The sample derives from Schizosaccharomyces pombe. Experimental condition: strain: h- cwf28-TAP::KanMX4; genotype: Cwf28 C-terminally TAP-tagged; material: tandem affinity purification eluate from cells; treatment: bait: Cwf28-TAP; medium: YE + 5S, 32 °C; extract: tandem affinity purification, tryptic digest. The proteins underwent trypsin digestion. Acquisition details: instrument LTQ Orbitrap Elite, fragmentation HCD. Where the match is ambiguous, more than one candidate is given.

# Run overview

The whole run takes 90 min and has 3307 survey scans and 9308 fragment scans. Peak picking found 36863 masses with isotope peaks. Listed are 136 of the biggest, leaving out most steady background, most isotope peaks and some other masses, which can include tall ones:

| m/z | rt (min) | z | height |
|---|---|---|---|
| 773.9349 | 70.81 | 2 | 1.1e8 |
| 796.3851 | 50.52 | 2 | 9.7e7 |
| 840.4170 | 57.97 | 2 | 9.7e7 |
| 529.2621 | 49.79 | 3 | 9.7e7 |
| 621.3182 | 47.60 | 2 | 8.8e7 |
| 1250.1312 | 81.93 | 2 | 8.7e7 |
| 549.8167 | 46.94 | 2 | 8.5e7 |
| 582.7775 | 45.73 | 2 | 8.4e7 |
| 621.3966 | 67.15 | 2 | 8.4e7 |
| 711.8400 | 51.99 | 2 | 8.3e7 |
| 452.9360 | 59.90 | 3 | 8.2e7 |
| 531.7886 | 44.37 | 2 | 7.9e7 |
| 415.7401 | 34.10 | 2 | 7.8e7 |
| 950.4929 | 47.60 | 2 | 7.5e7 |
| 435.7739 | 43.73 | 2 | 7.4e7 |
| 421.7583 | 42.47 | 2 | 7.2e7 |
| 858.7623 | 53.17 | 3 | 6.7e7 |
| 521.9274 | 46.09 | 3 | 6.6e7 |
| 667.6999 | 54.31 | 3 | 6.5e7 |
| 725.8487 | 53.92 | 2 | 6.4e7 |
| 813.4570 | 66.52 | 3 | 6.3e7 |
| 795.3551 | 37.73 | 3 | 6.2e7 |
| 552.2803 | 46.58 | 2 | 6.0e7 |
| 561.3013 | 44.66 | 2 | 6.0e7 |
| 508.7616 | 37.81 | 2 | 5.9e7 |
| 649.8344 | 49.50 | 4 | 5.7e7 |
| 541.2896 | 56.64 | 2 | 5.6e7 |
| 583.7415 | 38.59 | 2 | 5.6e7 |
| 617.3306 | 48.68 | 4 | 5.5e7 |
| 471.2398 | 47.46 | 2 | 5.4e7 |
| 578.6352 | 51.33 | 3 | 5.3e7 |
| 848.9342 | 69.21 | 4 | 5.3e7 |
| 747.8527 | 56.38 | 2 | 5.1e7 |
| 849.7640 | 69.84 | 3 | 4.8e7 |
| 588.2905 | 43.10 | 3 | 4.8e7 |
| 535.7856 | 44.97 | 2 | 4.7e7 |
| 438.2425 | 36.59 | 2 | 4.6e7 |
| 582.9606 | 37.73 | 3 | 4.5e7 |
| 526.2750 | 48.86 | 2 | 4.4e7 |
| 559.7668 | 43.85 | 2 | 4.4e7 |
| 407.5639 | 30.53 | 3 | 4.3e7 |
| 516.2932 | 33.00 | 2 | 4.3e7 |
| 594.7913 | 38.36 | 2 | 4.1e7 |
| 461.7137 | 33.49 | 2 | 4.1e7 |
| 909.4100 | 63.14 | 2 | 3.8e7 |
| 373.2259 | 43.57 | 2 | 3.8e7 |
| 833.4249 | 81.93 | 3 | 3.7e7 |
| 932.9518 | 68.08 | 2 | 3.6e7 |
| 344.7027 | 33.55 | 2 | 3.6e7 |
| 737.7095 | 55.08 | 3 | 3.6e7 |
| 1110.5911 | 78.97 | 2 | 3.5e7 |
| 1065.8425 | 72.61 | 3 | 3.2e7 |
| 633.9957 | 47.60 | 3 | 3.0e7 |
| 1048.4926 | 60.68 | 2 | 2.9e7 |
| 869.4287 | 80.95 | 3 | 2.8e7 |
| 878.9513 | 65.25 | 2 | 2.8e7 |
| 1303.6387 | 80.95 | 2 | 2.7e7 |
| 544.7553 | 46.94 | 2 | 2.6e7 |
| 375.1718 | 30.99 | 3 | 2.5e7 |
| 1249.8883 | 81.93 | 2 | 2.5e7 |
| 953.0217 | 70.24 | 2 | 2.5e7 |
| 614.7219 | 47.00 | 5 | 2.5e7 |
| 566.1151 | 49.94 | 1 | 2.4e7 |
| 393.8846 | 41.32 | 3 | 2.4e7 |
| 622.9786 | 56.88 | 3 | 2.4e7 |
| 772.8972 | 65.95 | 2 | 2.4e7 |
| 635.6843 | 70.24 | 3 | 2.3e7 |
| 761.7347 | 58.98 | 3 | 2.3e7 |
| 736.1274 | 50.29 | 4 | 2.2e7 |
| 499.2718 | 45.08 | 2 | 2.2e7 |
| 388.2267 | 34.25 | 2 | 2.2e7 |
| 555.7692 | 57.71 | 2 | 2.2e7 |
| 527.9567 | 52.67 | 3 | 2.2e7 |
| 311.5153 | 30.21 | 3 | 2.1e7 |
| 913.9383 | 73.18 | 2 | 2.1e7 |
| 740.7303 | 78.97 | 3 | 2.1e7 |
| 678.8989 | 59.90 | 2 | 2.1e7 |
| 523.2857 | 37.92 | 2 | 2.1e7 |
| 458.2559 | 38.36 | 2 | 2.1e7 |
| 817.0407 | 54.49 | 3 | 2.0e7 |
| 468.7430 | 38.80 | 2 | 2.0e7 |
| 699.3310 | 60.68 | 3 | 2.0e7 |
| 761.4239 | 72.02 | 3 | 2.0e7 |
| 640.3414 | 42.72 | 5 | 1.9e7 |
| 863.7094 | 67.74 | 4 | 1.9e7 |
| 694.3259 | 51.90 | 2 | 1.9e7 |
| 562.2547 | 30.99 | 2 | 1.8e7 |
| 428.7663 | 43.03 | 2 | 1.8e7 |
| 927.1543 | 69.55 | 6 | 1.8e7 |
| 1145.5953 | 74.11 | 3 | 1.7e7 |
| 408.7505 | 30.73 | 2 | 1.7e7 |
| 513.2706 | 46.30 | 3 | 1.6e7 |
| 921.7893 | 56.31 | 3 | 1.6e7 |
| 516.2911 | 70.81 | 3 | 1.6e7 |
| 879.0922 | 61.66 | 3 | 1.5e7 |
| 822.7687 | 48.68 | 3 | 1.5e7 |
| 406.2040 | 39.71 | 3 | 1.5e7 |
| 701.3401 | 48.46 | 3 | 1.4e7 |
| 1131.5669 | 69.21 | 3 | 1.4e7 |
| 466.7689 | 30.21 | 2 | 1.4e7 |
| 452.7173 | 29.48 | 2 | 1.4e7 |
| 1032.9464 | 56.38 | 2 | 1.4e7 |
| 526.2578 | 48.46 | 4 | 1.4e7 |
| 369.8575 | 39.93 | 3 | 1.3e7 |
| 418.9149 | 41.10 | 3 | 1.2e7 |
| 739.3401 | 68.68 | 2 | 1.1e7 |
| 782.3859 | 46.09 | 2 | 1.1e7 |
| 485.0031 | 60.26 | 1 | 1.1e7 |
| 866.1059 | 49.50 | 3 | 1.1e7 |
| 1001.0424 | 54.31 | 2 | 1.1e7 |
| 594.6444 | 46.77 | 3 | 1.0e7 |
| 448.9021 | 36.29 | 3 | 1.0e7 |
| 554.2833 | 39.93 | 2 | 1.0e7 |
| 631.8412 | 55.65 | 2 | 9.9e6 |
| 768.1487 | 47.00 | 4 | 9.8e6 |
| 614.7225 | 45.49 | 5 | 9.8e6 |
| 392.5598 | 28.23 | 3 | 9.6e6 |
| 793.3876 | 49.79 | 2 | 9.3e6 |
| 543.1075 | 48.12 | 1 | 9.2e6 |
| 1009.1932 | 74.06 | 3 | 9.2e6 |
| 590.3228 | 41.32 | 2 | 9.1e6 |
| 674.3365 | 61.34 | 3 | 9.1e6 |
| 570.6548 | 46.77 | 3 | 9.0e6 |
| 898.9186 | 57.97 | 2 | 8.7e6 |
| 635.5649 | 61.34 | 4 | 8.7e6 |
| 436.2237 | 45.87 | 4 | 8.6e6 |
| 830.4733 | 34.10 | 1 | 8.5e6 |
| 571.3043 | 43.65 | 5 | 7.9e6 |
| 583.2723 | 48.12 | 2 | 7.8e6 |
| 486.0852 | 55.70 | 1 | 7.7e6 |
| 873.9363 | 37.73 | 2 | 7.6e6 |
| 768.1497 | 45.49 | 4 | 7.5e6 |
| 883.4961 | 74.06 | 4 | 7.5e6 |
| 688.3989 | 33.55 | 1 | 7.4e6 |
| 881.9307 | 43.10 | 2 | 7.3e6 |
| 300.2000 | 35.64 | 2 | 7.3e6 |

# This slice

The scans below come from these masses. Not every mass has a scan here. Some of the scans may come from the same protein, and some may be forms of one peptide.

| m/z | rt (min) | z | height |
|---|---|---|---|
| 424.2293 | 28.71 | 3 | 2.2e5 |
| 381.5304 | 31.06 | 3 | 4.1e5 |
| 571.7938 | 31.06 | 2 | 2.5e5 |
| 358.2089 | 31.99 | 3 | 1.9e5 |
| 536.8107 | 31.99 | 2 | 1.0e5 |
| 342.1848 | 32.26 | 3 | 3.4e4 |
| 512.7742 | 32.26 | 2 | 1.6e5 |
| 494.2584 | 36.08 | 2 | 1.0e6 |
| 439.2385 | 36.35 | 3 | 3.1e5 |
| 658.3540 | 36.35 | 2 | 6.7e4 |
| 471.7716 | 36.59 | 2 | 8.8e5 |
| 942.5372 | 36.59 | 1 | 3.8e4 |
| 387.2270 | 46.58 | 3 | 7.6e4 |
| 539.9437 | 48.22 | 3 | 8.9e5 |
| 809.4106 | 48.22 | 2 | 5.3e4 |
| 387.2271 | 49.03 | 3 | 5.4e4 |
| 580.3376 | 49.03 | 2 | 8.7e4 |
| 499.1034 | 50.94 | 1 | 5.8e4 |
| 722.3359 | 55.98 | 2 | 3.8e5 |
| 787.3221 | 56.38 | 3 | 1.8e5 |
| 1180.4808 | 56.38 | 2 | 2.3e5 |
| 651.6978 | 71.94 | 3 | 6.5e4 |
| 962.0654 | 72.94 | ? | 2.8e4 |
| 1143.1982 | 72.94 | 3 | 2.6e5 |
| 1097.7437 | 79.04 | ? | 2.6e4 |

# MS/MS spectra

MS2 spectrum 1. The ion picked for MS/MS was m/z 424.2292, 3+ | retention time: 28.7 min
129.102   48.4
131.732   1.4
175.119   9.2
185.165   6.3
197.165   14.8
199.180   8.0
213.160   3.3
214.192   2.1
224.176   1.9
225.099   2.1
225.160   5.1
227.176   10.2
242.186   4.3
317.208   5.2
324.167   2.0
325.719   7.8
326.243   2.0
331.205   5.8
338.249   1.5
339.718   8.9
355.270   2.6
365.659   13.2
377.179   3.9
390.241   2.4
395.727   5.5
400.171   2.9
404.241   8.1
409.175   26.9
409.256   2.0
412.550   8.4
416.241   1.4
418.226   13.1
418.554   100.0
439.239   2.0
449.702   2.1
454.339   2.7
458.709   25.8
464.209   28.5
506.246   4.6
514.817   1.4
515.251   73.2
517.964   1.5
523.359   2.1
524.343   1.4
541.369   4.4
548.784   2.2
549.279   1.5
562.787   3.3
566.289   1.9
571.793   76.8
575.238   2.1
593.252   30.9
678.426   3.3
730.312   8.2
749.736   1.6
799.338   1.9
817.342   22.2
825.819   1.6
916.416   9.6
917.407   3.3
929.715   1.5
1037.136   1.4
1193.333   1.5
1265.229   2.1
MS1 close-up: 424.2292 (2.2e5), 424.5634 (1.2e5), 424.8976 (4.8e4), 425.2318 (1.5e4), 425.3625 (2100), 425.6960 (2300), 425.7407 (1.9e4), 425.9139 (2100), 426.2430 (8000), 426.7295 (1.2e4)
Match: KLLVSHESSDR (confident)
Labelled peaks: y1 (175.119), internal LV-CO (185.165), internal LL-CO (199.180), internal LV (213.160), a2 (214.192), b2-H2O (224.176), internal SH (225.099), b2-NH3 (225.160), internal LL (227.176), b2 (242.186), internal VSH (324.167), internal LLV (326.243), b6-NH3 2+ (331.205), b6 2+ (339.718), b3 (355.270), y6 2+ (365.659), y3 (377.179), b7-NH3 2+ (395.727), y7-H2O 2+ (400.171), b7 2+ (404.241), y7 2+ (409.175), precursor-H2O 3+ (418.226), precursor-NH3 3+ (418.554), b8-NH3 2+ (439.239), y8-H2O 2+ (449.702), b4 (454.339), y8 2+ (458.709), y4 (464.209), y9-H2O 2+ (506.246), y9 2+ (515.251), b5-H2O (523.359), b5-NH3 (524.343), b5 (541.369), b10 2+ (548.784), y10-H2O 2+ (562.787), y10 2+ (571.793), y5-H2O (575.238), y5 (593.252), b6 (678.426), y6 (730.312), y7-H2O (799.338), y7 (817.342), y8 (916.416)

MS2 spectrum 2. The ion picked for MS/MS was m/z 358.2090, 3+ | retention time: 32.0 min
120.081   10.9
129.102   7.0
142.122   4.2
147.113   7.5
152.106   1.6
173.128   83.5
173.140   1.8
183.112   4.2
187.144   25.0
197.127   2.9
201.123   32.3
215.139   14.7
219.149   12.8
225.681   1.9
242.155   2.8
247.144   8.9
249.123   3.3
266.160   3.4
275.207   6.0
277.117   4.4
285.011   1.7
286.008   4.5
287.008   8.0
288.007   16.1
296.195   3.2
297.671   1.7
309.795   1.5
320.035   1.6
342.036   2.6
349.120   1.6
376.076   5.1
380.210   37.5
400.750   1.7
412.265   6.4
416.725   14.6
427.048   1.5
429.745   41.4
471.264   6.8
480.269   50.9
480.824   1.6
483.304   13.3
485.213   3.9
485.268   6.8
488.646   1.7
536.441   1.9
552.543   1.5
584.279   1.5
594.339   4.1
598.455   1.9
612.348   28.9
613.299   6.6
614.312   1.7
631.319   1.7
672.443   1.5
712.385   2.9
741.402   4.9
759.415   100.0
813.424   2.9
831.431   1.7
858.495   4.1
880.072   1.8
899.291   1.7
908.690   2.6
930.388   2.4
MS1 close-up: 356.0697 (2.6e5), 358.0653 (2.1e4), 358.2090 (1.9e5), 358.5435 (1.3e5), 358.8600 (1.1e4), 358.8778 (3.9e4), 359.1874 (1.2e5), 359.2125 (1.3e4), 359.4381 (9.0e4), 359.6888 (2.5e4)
Match: ITVFEAHKK (confident)
Labelled peaks: F immonium (120.081), y1-H2O (129.102), y1 (147.113), internal TV-CO (173.128), internal TV-H2O (183.112), a2 (187.144), b2-H2O (197.127), internal TV (201.123), b2 (215.139), internal VF-CO (219.149), y4 2+ (242.155), internal VF (247.144), internal FE-CO (249.123), internal HK (266.160), y2 (275.207), internal FE (277.117), b3-H2O (296.195), y5-H2O 2+ (297.671), y6 2+ (380.210), y3 (412.265), y7 2+ (429.745), y8-H2O 2+ (471.264), y8 2+ (480.269), y4 (483.304), internal FEAH (485.213), y5-H2O (594.339), y5 (612.348), y6-H2O (741.402), y6 (759.415)

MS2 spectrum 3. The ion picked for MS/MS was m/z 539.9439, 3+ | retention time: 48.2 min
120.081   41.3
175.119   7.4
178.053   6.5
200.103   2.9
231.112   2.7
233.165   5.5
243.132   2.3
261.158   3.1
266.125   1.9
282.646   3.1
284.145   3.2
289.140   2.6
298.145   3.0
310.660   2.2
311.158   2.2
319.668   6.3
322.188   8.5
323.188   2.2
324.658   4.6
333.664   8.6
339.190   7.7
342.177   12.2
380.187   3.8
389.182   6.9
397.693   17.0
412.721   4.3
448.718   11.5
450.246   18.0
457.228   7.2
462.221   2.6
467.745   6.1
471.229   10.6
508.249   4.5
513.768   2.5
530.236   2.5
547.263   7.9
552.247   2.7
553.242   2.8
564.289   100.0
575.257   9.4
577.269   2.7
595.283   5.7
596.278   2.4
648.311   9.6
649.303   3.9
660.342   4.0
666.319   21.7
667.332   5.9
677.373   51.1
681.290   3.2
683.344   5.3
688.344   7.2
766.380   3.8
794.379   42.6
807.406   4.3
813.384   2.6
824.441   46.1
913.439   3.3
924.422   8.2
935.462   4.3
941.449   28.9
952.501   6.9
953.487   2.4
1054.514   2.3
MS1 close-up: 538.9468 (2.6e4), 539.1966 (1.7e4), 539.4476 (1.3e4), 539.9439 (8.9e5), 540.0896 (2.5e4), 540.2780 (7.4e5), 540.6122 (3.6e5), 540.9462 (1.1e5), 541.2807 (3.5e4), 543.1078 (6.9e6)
Match: LEHQSAQFLNQFR (confident)
Labelled peaks: F immonium (120.081), y1 (175.119), internal AQ (200.103), internal FL-CO (233.165), b2 (243.132), internal FL (261.158), internal HQ (266.125), y4 2+ (282.646), b5-H2O 2+ (289.140), b5 2+ (298.145), y2 (322.188), b6-H2O 2+ (324.658), b6 2+ (333.664), y5 2+ (339.190), b7-NH3 2+ (389.182), b7 2+ (397.693), y6 2+ (412.721), y3 (450.246), b8-H2O 2+ (462.221), b8 2+ (471.229), b4 (508.249), y4-NH3 (547.263), y4 (564.289), b5-H2O (577.269), b5 (595.283), b6-H2O (648.311), y5-NH3 (660.342), b6 (666.319), y5 (677.373), y11 2+ (688.344), a7 (766.380), b7 (794.379), y6 (824.441), b8-NH3 (924.422), b8 (941.449), y7 (952.501)

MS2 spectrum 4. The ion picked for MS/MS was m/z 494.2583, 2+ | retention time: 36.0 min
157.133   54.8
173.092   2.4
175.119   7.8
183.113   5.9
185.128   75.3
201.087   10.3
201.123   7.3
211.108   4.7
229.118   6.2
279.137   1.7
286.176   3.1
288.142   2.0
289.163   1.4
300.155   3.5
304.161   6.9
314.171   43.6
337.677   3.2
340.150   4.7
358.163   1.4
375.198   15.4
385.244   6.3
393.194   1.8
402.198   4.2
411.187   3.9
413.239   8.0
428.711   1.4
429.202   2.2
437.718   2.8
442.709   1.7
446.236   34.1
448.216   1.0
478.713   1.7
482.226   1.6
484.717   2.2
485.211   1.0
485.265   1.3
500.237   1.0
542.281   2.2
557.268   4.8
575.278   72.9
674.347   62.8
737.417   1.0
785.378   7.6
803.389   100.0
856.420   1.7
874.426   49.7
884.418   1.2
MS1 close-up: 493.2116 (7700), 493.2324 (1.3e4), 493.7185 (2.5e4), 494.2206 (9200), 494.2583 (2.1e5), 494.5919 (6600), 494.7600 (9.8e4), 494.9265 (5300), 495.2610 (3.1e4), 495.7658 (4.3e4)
Match: LAEVEAAER (confident)
Labelled peaks: a2 (157.133), internal AE-CO (173.092), y1 (175.119), b2 (185.128), internal AE (201.087), internal EV-CO (201.123), internal EV-H2O (211.108), internal EV (229.118), y5-H2O 2+ (279.137), a3 (286.176), y5 2+ (288.142), internal AEV (300.155), y2 (304.161), b3 (314.171), y6 2+ (337.677), internal EVE-H2O (340.150), internal EVE (358.163), y3 (375.198), a4 (385.244), y7-H2O 2+ (393.194), y7 2+ (402.198), b4 (413.239), y8-H2O 2+ (428.711), y8 2+ (437.718), y4 (446.236), b5 (542.281), y5-H2O (557.268), y5 (575.278), y6 (674.347), y7-H2O (785.378), y7 (803.389), y8-H2O (856.420), y8 (874.426)

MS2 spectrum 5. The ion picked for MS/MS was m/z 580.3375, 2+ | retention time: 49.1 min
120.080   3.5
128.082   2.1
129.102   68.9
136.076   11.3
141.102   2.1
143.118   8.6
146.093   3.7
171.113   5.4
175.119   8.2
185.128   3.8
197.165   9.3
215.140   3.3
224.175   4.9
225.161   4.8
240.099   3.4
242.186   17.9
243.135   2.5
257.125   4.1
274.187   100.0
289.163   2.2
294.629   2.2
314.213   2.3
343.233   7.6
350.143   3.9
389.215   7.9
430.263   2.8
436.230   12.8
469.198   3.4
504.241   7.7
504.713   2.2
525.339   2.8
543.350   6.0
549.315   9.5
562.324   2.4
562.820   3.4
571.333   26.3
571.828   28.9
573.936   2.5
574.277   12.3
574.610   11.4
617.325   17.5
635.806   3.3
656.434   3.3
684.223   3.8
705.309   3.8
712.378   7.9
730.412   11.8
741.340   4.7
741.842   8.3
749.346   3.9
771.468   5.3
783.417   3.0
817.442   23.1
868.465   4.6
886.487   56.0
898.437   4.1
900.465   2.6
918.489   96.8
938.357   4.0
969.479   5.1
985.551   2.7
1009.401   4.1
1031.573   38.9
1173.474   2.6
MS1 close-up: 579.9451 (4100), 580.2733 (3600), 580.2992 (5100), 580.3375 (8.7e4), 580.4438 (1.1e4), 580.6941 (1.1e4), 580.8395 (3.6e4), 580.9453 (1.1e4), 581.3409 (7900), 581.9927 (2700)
Match: KLTSLLDDVR (confident)
Labelled peaks: y1 (175.119), internal LT (215.140), b2-H2O (224.175), b2-NH3 (225.161), b2 (242.186), y2 (274.187), b3 (343.233), y3 (389.215), b4 (430.263), y4 (504.241), b5-H2O (525.339), b5 (543.350), precursor-H2O 2+ (571.333), precursor-NH3 2+ (571.828), y5 (617.325), b6 (656.434), y6 (730.412), b7 (771.468), y7 (817.442), b8 (886.487), y8 (918.489), b9 (985.551), y9 (1031.573)

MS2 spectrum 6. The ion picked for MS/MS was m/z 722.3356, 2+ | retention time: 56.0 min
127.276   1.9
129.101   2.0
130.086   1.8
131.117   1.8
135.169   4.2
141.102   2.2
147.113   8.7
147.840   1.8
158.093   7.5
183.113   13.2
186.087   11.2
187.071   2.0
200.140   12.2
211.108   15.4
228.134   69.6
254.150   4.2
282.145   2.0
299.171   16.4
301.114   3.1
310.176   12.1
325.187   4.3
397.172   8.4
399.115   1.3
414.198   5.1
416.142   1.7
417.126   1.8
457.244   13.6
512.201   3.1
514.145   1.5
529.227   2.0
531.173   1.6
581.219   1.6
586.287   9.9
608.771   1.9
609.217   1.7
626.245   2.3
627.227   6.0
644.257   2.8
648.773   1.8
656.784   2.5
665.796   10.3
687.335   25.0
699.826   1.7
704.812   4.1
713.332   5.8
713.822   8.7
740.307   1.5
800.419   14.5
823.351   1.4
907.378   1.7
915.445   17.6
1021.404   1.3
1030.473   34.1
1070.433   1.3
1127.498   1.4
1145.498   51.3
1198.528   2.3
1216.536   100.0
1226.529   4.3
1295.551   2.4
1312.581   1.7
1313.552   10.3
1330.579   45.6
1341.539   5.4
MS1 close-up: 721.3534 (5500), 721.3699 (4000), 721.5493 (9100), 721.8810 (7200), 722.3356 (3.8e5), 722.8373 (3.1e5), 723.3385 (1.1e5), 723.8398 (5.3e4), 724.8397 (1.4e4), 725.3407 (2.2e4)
Match: INADDDLTEFYK (confident)
Labelled peaks: y1-H2O (129.101), y1-NH3 (130.086), y1 (147.113), internal NA-CO (158.093), internal NA (186.087), internal AD (187.071), a2 (200.140), b2-NH3 (211.108), b2 (228.134), b3-NH3 (282.145), b3 (299.171), internal NAD (301.114), y2 (310.176), b4-NH3 (397.172), b4 (414.198), internal NADD (416.142), internal ADDD (417.126), y3 (457.244), b5-NH3 (512.201), b5 (529.227), y4 (586.287), y10 2+ (608.771), b6-H2O (626.245), b6-NH3 (627.227), b6 (644.257), y11-H2O 2+ (656.784), y11 2+ (665.796), y5 (687.335), precursor-H2O 2+ (713.332), precursor-NH3 2+ (713.822), b7-NH3 (740.307), y6 (800.419), y7 (915.445), y8 (1030.473), y9-H2O (1127.498), y9 (1145.498), y10-H2O (1198.528), y10 (1216.536), y11-NH3 (1313.552), y11 (1330.579)

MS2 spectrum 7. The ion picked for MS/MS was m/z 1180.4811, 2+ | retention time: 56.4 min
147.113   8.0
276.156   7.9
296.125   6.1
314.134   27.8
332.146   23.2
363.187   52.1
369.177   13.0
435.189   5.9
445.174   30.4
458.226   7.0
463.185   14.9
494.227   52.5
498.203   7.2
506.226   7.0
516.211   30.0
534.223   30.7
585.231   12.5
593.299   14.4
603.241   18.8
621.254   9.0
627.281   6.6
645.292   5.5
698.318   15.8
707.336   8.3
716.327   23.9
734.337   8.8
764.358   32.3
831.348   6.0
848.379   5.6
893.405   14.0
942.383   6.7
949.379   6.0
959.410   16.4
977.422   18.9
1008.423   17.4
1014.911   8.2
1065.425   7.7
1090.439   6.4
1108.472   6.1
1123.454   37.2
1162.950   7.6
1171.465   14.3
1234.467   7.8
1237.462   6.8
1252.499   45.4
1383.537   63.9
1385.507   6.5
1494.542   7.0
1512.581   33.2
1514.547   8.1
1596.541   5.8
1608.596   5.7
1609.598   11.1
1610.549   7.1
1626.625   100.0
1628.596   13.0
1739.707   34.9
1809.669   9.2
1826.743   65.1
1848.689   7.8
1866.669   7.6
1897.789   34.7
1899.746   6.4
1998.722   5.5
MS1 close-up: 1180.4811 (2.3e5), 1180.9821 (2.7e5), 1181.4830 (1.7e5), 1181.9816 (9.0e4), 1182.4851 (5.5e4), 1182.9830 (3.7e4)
Match: ETTMASLNEMEDDEGNVMSEK (confident)
Labelled peaks: y1 (147.113), y2 (276.156), b3-H2O (314.134), b3 (332.146), y3 (363.187), a4 (435.189), b4-H2O (445.174), b4 (463.185), y4 (494.227), a5 (506.226), b5-H2O (516.211), b5 (534.223), y5 (593.299), b6-H2O (603.241), b6 (621.254), y6 (707.336), b7-H2O (716.327), b7 (734.337), y7 (764.358), b8-NH3 (831.348), b8 (848.379), y8 (893.405), b9-H2O (959.410), b9 (977.422), y9 (1008.423), y18 2+ (1014.911), y19 2+ (1065.425), b10 (1108.472), y10 (1123.454), precursor-H2O 2+ (1171.465), y11 (1252.499), y12 (1383.537), y13 (1512.581), y14-H2O (1608.596), y14-NH3 (1609.598), y14 (1626.625), y15 (1739.707), y16 (1826.743), y17 (1897.789)

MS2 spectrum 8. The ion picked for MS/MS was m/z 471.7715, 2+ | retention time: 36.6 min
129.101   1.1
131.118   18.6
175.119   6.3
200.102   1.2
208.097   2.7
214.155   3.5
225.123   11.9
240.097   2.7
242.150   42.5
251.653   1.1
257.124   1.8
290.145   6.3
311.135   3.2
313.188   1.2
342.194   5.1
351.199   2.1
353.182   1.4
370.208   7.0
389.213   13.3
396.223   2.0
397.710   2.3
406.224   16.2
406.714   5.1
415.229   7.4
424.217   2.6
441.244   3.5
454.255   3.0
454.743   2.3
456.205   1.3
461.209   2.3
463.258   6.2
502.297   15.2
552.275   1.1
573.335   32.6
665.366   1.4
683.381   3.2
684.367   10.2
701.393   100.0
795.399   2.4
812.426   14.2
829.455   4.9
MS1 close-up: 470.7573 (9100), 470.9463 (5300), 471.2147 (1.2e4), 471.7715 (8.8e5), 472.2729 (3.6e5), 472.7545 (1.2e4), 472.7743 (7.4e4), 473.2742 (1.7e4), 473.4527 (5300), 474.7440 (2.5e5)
Match: LQQAIVDR (confident)
Labelled peaks: y1 (175.119), internal QA (200.102), a2 (214.155), b2-NH3 (225.123), b2 (242.150), y4 2+ (251.653), internal QQ (257.124), y2 (290.145), internal QAI (313.188), y6-H2O 2+ (342.194), y6 2+ (351.199), b3-NH3 (353.182), b3 (370.208), y3 (389.213), y7-H2O 2+ (406.224), y7-NH3 2+ (406.714), y7 2+ (415.229), b4-NH3 (424.217), b4 (441.244), precursor-NH3 2+ (463.258), y4 (502.297), y5 (573.335), y6-H2O (683.381), y6-NH3 (684.367), y6 (701.393), y7-NH3 (812.426), y7 (829.455)

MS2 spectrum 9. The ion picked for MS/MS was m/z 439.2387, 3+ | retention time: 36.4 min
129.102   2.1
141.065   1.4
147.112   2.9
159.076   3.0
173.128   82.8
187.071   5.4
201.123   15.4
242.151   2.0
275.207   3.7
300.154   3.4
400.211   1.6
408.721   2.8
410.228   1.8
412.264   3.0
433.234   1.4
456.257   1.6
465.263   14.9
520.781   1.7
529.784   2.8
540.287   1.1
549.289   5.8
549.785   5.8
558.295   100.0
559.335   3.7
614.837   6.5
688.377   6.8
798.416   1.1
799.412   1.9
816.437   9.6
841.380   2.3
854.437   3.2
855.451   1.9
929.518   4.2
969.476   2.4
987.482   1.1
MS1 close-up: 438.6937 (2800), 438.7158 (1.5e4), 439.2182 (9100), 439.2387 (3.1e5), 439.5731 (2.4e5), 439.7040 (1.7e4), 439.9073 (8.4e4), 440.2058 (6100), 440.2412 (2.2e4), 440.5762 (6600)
Match: SLGEIQEFHKK (confident)
Labelled peaks: y1-H2O (129.102), y1 (147.112), internal GE-CO (159.076), a2 (173.128), internal GE (187.071), b2 (201.123), internal IQ (242.151), y2 (275.207), internal LGE (300.154), y6-NH3 2+ (400.211), y6 2+ (408.721), y10 3+ (410.228), y3 (412.264), precursor-H2O 3+ (433.234), y7-H2O 2+ (456.257), y7 2+ (465.263), y8-H2O 2+ (520.781), y8 2+ (529.784), y9-H2O 2+ (549.289), y9-NH3 2+ (549.785), y9 2+ (558.295), y4 (559.335), y10 2+ (614.837), y5 (688.377), y6-NH3 (799.412), y6 (816.437), y7 (929.518)

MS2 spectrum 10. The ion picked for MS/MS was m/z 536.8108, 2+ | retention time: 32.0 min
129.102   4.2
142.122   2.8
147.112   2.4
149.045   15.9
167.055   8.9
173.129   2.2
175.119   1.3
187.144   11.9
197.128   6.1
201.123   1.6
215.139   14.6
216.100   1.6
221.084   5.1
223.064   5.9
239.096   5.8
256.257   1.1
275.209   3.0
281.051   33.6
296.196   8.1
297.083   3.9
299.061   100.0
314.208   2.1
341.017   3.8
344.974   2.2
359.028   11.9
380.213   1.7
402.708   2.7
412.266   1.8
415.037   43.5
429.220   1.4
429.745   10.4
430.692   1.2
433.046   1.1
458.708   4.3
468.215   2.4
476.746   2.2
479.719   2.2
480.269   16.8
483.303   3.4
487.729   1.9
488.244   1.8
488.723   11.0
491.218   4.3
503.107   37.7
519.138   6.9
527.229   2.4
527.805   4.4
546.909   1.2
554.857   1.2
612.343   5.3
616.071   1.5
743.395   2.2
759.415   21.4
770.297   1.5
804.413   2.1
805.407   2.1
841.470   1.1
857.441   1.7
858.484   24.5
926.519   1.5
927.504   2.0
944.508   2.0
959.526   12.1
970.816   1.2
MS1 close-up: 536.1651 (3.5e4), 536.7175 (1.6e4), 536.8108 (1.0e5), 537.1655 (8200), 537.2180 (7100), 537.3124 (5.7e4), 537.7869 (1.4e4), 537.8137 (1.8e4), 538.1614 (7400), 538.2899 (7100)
Same neutral mass as scan 2, in a different charge state and at about the same time. Recurring here: that scan's y2, y3, y4, y5, y6, y6 2+, y7 2+ and y8 2+.
Match: ITVFEAHKK (confident)
Labelled peaks: y1-H2O (129.102), y1 (147.112), a2 (187.144), b2-H2O (197.128), b2 (215.139), y2 (275.209), b3-H2O (296.196), b3 (314.208), y6 2+ (380.213), y3 (412.266), y7 2+ (429.745), y8 2+ (480.269), y4 (483.303), precursor-H2O 2+ (527.805), y5 (612.343), y6 (759.415), y7-NH3 (841.470), y7 (858.484), b8 (926.519), y8 (959.526)

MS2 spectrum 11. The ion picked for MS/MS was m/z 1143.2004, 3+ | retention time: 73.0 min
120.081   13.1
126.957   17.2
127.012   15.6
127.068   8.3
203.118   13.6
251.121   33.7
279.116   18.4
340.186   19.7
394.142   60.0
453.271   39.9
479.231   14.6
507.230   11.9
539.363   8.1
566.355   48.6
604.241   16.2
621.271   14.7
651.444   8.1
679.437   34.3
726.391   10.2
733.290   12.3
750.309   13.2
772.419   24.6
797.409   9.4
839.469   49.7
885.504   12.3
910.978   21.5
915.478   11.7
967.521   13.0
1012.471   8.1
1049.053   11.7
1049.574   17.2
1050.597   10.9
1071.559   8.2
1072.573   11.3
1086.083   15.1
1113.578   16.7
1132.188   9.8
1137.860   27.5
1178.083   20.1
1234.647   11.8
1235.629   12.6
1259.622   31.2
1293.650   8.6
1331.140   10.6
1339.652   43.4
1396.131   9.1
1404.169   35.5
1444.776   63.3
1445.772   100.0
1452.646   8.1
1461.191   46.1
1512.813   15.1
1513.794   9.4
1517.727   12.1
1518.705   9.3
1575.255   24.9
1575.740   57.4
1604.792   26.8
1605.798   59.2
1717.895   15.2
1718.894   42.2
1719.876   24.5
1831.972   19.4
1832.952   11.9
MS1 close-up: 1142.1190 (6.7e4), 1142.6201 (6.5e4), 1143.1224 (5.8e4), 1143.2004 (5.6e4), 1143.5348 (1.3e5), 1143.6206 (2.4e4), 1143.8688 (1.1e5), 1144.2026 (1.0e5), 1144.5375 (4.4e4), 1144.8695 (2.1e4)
Match: FMDLNEC[+57.0215]YEEYINLSNVQHISYLEYLK (confident)
Labelled peaks: F immonium (120.081), a2 (251.121), b2 (279.116), b3 (394.142), a4 (479.231), b4 (507.230), b5-NH3 (604.241), b5 (621.271), b6-NH3 (733.290), b6 (750.309), y13 2+ (797.409), y15 2+ (910.978), y7 (915.478), y16 2+ (967.521), y17 2+ (1049.053), y18 2+ (1113.578), y19 2+ (1178.083), y20 2+ (1259.622), y21-NH3 2+ (1331.140), y21 2+ (1339.652), y22 2+ (1404.169), y23-NH3 2+ (1452.646), y23 2+ (1461.191), y24 2+ (1517.727), y25 2+ (1575.255)

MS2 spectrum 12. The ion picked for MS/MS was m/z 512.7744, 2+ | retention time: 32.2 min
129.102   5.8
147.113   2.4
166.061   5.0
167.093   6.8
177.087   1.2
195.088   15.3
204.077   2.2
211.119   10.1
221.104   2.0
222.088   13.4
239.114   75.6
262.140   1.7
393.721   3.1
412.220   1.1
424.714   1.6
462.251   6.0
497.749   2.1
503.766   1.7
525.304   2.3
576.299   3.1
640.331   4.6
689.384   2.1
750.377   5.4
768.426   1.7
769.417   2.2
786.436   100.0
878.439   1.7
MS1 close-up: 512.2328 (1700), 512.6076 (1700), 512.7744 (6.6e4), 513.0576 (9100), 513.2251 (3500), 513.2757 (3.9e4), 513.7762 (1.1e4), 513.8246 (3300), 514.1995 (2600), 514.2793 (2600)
Match: THPLSNLDK (confident)
Labelled peaks: y1-H2O (129.102), y1 (147.113), a2 (211.119), b2-H2O (221.104), b2 (239.114), y2 (262.140), y7 2+ (393.721), internal PLSN (412.220), y8 2+ (462.251), precursor-H2O 2+ (503.766), internal PLSNL (525.304), y5 (576.299), internal PLSNLD (640.331), y6 (689.384), y7-H2O (768.426), y7-NH3 (769.417), y7 (786.436), b8 (878.439)

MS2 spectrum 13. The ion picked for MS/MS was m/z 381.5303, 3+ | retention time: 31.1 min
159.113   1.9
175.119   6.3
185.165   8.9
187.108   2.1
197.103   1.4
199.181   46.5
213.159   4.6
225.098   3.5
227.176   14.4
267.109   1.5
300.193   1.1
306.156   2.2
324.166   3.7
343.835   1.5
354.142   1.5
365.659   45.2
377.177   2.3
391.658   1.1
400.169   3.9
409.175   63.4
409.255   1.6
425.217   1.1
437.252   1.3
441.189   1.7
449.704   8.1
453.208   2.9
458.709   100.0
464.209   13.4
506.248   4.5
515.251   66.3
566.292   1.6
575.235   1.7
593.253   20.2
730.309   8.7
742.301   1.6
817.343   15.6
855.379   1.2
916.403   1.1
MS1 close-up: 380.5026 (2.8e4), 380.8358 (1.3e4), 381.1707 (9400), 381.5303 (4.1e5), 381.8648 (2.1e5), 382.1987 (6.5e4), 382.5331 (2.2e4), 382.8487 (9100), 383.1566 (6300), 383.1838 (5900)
Against scan 1, this peptide measures about 128.10 Da lighter. The peaks in common include scan 1's y5, y6, y6 2+, y7, y7 2+, y8, y8 2+ and y9 2+. Shifted by that mass: scan 1's b3 to 227.176 (b2 here).
Match: LLVSHESSDR (confident)
Labelled peaks: internal VS-CO (159.113), y1 (175.119), internal LV-CO (185.165), internal VS (187.108), internal SH-CO (197.103), a2 (199.181), internal LV (213.159), internal SH (225.098), b2 (227.176), internal HE (267.109), internal LVS (300.193), internal VSH-H2O (306.156), internal VSH (324.166), y9 3+ (343.835), internal SHE (354.142), y6 2+ (365.659), y3 (377.177), y7-H2O 2+ (400.169), y7 2+ (409.175), internal LVSH (437.252), y8-H2O 2+ (449.704), internal VSHE (453.208), y8 2+ (458.709), y4 (464.209), y9-H2O 2+ (506.248), y9 2+ (515.251), y5 (593.253), y6 (730.309), y7 (817.343), y8 (916.403)

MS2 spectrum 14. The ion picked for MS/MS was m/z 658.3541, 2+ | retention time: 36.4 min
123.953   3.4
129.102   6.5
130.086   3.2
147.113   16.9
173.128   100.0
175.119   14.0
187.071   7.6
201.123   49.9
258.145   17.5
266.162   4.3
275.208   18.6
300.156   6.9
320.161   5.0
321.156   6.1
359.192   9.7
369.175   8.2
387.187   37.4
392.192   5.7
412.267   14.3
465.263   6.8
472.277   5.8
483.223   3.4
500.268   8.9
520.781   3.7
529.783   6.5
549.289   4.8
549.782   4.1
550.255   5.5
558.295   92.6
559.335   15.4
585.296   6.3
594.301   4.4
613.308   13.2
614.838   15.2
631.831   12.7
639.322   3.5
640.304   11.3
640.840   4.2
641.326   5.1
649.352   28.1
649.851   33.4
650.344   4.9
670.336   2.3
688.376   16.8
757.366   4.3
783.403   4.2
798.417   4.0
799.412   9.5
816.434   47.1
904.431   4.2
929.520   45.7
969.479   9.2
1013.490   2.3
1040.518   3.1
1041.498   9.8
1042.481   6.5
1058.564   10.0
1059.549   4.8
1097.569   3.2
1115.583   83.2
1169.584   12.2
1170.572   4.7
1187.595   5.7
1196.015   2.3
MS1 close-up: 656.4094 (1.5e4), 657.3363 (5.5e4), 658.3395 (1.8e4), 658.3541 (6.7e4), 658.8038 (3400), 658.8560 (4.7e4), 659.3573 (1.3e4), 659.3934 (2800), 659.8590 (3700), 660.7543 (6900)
Same neutral mass as scan 9, at another charge and at about the same time. Shared peaks include that scan's y4, y5, y6, y7, y7 2+, y8 2+, y9 2+ and y10 2+.
Match: SLGEIQEFHKK (confident)
Labelled peaks: y1-H2O (129.102), y1-NH3 (130.086), y1 (147.113), a2 (173.128), internal GE (187.071), b2 (201.123), b3 (258.145), internal HK (266.162), y2 (275.208), internal LGE (300.156), a4 (359.192), b4-H2O (369.175), b4 (387.187), y3 (412.267), y7 2+ (465.263), a5 (472.277), b5 (500.268), y8-H2O 2+ (520.781), y8 2+ (529.783), y9-H2O 2+ (549.289), y9-NH3 2+ (549.782), y9 2+ (558.295), y4 (559.335), b10 2+ (585.296), y10 2+ (614.838), precursor-H2O 2+ (649.352), precursor-H2O 2+ iso1 (649.851), y5 (688.376), b7 (757.366), y6-NH3 (799.412), y6 (816.434), b8 (904.431), y7 (929.520), b9 (1041.498), y8 (1058.564), y9-H2O (1097.569), y9 (1115.583), b10 (1169.584)

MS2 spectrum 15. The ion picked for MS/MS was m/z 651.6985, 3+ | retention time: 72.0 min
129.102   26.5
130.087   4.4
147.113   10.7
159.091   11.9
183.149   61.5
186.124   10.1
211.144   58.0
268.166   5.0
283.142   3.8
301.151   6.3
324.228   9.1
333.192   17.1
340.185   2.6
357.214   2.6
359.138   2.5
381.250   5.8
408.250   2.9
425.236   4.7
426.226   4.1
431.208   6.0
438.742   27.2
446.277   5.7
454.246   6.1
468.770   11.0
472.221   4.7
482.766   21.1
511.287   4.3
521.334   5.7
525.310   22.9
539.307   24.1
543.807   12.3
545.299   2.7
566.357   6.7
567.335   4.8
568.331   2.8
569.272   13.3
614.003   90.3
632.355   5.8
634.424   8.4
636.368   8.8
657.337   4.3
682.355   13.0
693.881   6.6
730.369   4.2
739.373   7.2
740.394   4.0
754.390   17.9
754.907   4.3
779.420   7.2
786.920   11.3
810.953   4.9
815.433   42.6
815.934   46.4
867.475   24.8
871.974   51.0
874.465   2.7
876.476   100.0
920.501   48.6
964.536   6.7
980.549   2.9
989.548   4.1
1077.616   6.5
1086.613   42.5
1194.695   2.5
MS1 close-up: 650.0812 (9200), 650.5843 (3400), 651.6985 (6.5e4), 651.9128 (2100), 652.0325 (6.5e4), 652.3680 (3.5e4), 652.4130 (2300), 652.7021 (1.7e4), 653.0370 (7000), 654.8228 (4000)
Match: LPLGWDGKPIPFWLWK (confident)
Labelled peaks: y1-H2O (129.102), y1-NH3 (130.087), y1 (147.113), W immonium (159.091), a2 (183.149), internal GK (186.124), b2 (211.144), internal PLG (268.166), internal DGK (301.151), b3 (324.228), y2 (333.192), b4 (381.250), b8-H2O 2+ (425.236), internal PFW (431.208), y6 2+ (438.742), y3 (446.277), internal PLGW (454.246), internal LGWD (472.221), b9 2+ (482.766), b10 2+ (539.307), y8 2+ (543.807), internal PLGWD (569.272), y15 3+ (614.003), y4 (632.355), y10 2+ (636.368), b6 (682.355), y11 2+ (693.881), internal PFWLW (730.369), b7 (739.373), y5 (779.420), y12 2+ (786.920), b14 2+ (810.953), y13 2+ (815.433), y13 2+ iso1 (815.934), b8 (867.475), y14 2+ (871.974), y6 (876.476), y15 2+ (920.501), b10 (1077.616), y8 (1086.613)

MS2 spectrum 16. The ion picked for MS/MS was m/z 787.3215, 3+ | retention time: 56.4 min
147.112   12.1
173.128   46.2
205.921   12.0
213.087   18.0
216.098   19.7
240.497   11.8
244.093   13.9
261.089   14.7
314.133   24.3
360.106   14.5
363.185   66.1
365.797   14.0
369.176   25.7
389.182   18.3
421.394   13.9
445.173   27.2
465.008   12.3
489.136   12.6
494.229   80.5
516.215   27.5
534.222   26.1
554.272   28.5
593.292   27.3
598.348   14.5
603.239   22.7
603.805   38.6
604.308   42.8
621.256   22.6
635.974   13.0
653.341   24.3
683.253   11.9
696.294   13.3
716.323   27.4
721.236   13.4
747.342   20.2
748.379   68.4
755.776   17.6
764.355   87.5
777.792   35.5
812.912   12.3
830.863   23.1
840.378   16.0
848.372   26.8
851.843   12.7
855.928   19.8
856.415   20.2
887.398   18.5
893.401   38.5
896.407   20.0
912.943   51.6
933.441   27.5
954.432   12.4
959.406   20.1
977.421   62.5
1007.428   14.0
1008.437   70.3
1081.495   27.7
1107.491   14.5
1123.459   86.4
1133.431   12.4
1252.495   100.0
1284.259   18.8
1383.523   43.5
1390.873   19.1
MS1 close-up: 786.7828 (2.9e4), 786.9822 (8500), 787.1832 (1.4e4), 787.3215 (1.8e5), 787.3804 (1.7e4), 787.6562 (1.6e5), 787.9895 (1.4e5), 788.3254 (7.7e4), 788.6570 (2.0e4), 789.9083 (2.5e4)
Same neutral mass as scan 7, at another charge and at about the same time. Shared peaks include that scan's y4, y5, y7, y8, y9, y10, y11 and y12.
Match: ETTMASLNEMEDDEGNVMSEK (confident)
Labelled peaks: y1 (147.112), b2-H2O (213.087), internal NE-CO (216.098), internal NE (244.093), internal EM (261.089), b3-H2O (314.133), y3 (363.185), b4-H2O (445.173), y4 (494.229), b5-H2O (516.215), b5 (534.222), y5 (593.292), b6-H2O (603.239), b6 (621.256), b7-H2O (716.323), y7-NH3 (747.342), y7 (764.355), b8 (848.372), y8 (893.401), b9-H2O (959.406), b9 (977.421), y9 (1008.437), y10 (1123.459), y11 (1252.495), y12 (1383.523)

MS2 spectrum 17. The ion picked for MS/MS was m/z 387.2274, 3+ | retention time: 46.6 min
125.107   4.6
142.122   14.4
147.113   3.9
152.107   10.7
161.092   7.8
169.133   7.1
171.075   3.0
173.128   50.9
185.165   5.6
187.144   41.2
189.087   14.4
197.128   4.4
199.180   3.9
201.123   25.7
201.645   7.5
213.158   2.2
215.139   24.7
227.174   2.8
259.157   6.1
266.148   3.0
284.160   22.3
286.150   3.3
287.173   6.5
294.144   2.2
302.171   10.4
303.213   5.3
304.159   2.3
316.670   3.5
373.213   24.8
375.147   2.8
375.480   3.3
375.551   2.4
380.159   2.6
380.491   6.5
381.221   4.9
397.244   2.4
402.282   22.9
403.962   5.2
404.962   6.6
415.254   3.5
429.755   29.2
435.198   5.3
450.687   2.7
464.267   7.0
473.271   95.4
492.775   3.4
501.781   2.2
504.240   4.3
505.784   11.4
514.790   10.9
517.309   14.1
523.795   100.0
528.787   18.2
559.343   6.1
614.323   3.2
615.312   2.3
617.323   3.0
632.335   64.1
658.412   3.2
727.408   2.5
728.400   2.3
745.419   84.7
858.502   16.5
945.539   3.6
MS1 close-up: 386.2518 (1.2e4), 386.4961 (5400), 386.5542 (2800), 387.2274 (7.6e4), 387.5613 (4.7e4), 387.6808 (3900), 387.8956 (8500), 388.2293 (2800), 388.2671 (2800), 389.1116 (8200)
Match: LTSLLDDVRK (confident)
Labelled peaks: y1 (147.113), internal TS-CO (161.092), internal TS-H2O (171.075), internal SL-CO (173.128), a2 (187.144), internal TS (189.087), b2-H2O (197.128), internal LL-CO (199.180), internal SL (201.123), y3 2+ (201.645), b2 (215.139), internal LL (227.174), y4 2+ (259.157), b3-H2O (284.160), b3 (302.171), y2 (303.213), y5 2+ (316.670), y6 2+ (373.213), precursor-H2O 3+ (381.221), b4-H2O (397.244), y3 (402.282), b4 (415.254), y7 2+ (429.755), y8-H2O 2+ (464.267), y8 2+ (473.271), y9-H2O 2+ (514.790), y4 (517.309), y9 2+ (523.795), y5-H2O (614.323), y5-NH3 (615.312), y5 (632.335), y6-H2O (727.408), y6 (745.419), y7 (858.502), y8 (945.539)

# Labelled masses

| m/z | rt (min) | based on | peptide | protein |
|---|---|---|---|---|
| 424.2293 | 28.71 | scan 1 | KLLVSHESSDR | sap61 |
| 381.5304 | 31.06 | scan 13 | LLVSHESSDR | sap61 |
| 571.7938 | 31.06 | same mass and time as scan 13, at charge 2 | LLVSHESSDR | sap61 |
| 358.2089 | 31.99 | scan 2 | ITVFEAHKK | sap61 |
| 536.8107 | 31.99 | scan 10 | ITVFEAHKK | sap61 |
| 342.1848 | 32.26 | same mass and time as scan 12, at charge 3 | THPLSNLDK | sap61 |
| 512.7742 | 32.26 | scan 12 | THPLSNLDK | sap61 |
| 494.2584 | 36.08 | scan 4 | LAEVEAAER | sap61 |
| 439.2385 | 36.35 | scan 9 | SLGEIQEFHKK | sap61 |
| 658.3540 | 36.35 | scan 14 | SLGEIQEFHKK | sap61 |
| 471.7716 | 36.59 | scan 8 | LQQAIVDR | sap61 |
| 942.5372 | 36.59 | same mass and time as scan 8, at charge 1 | LQQAIVDR | sap61 |
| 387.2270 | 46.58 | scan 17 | LTSLLDDVRK | sap61 |
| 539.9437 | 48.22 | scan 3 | LEHQSAQFLNQFR | sap61 |
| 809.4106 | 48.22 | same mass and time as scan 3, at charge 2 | LEHQSAQFLNQFR | sap61 |
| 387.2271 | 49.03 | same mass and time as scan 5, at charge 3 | KLTSLLDDVR | sap61 |
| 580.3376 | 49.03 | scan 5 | KLTSLLDDVR | sap61 |
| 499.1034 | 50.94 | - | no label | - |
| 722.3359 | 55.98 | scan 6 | INADDDLTEFYK | sap61 |
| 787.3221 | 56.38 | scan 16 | ETTMASLNEMEDDEGNVMSEK | sap61 |
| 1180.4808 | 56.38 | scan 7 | ETTMASLNEMEDDEGNVMSEK | sap61 |
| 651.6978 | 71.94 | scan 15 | LPLGWDGKPIPFWLWK | sap61 |
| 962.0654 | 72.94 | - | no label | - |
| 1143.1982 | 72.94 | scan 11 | FMDLNEC[+57.0215]YEEYINLSNVQHISYLEYLK | sap61 |
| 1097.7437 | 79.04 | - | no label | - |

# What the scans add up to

- Scans 1, 2, 3, 4, 5, 6, 7, 8, 9, 10, 11, 12, 13, 14, 15, 16 and 17: 14 peptides of Pre-mRNA-splicing factor sap61 (sap61, O59706). These scans cover residues 19-26, 40-52, 57-67, 76-98, 136-162, 197-205, 255-263, 304-314, 332-340, 374-389 and 461-481 of its 492 residues.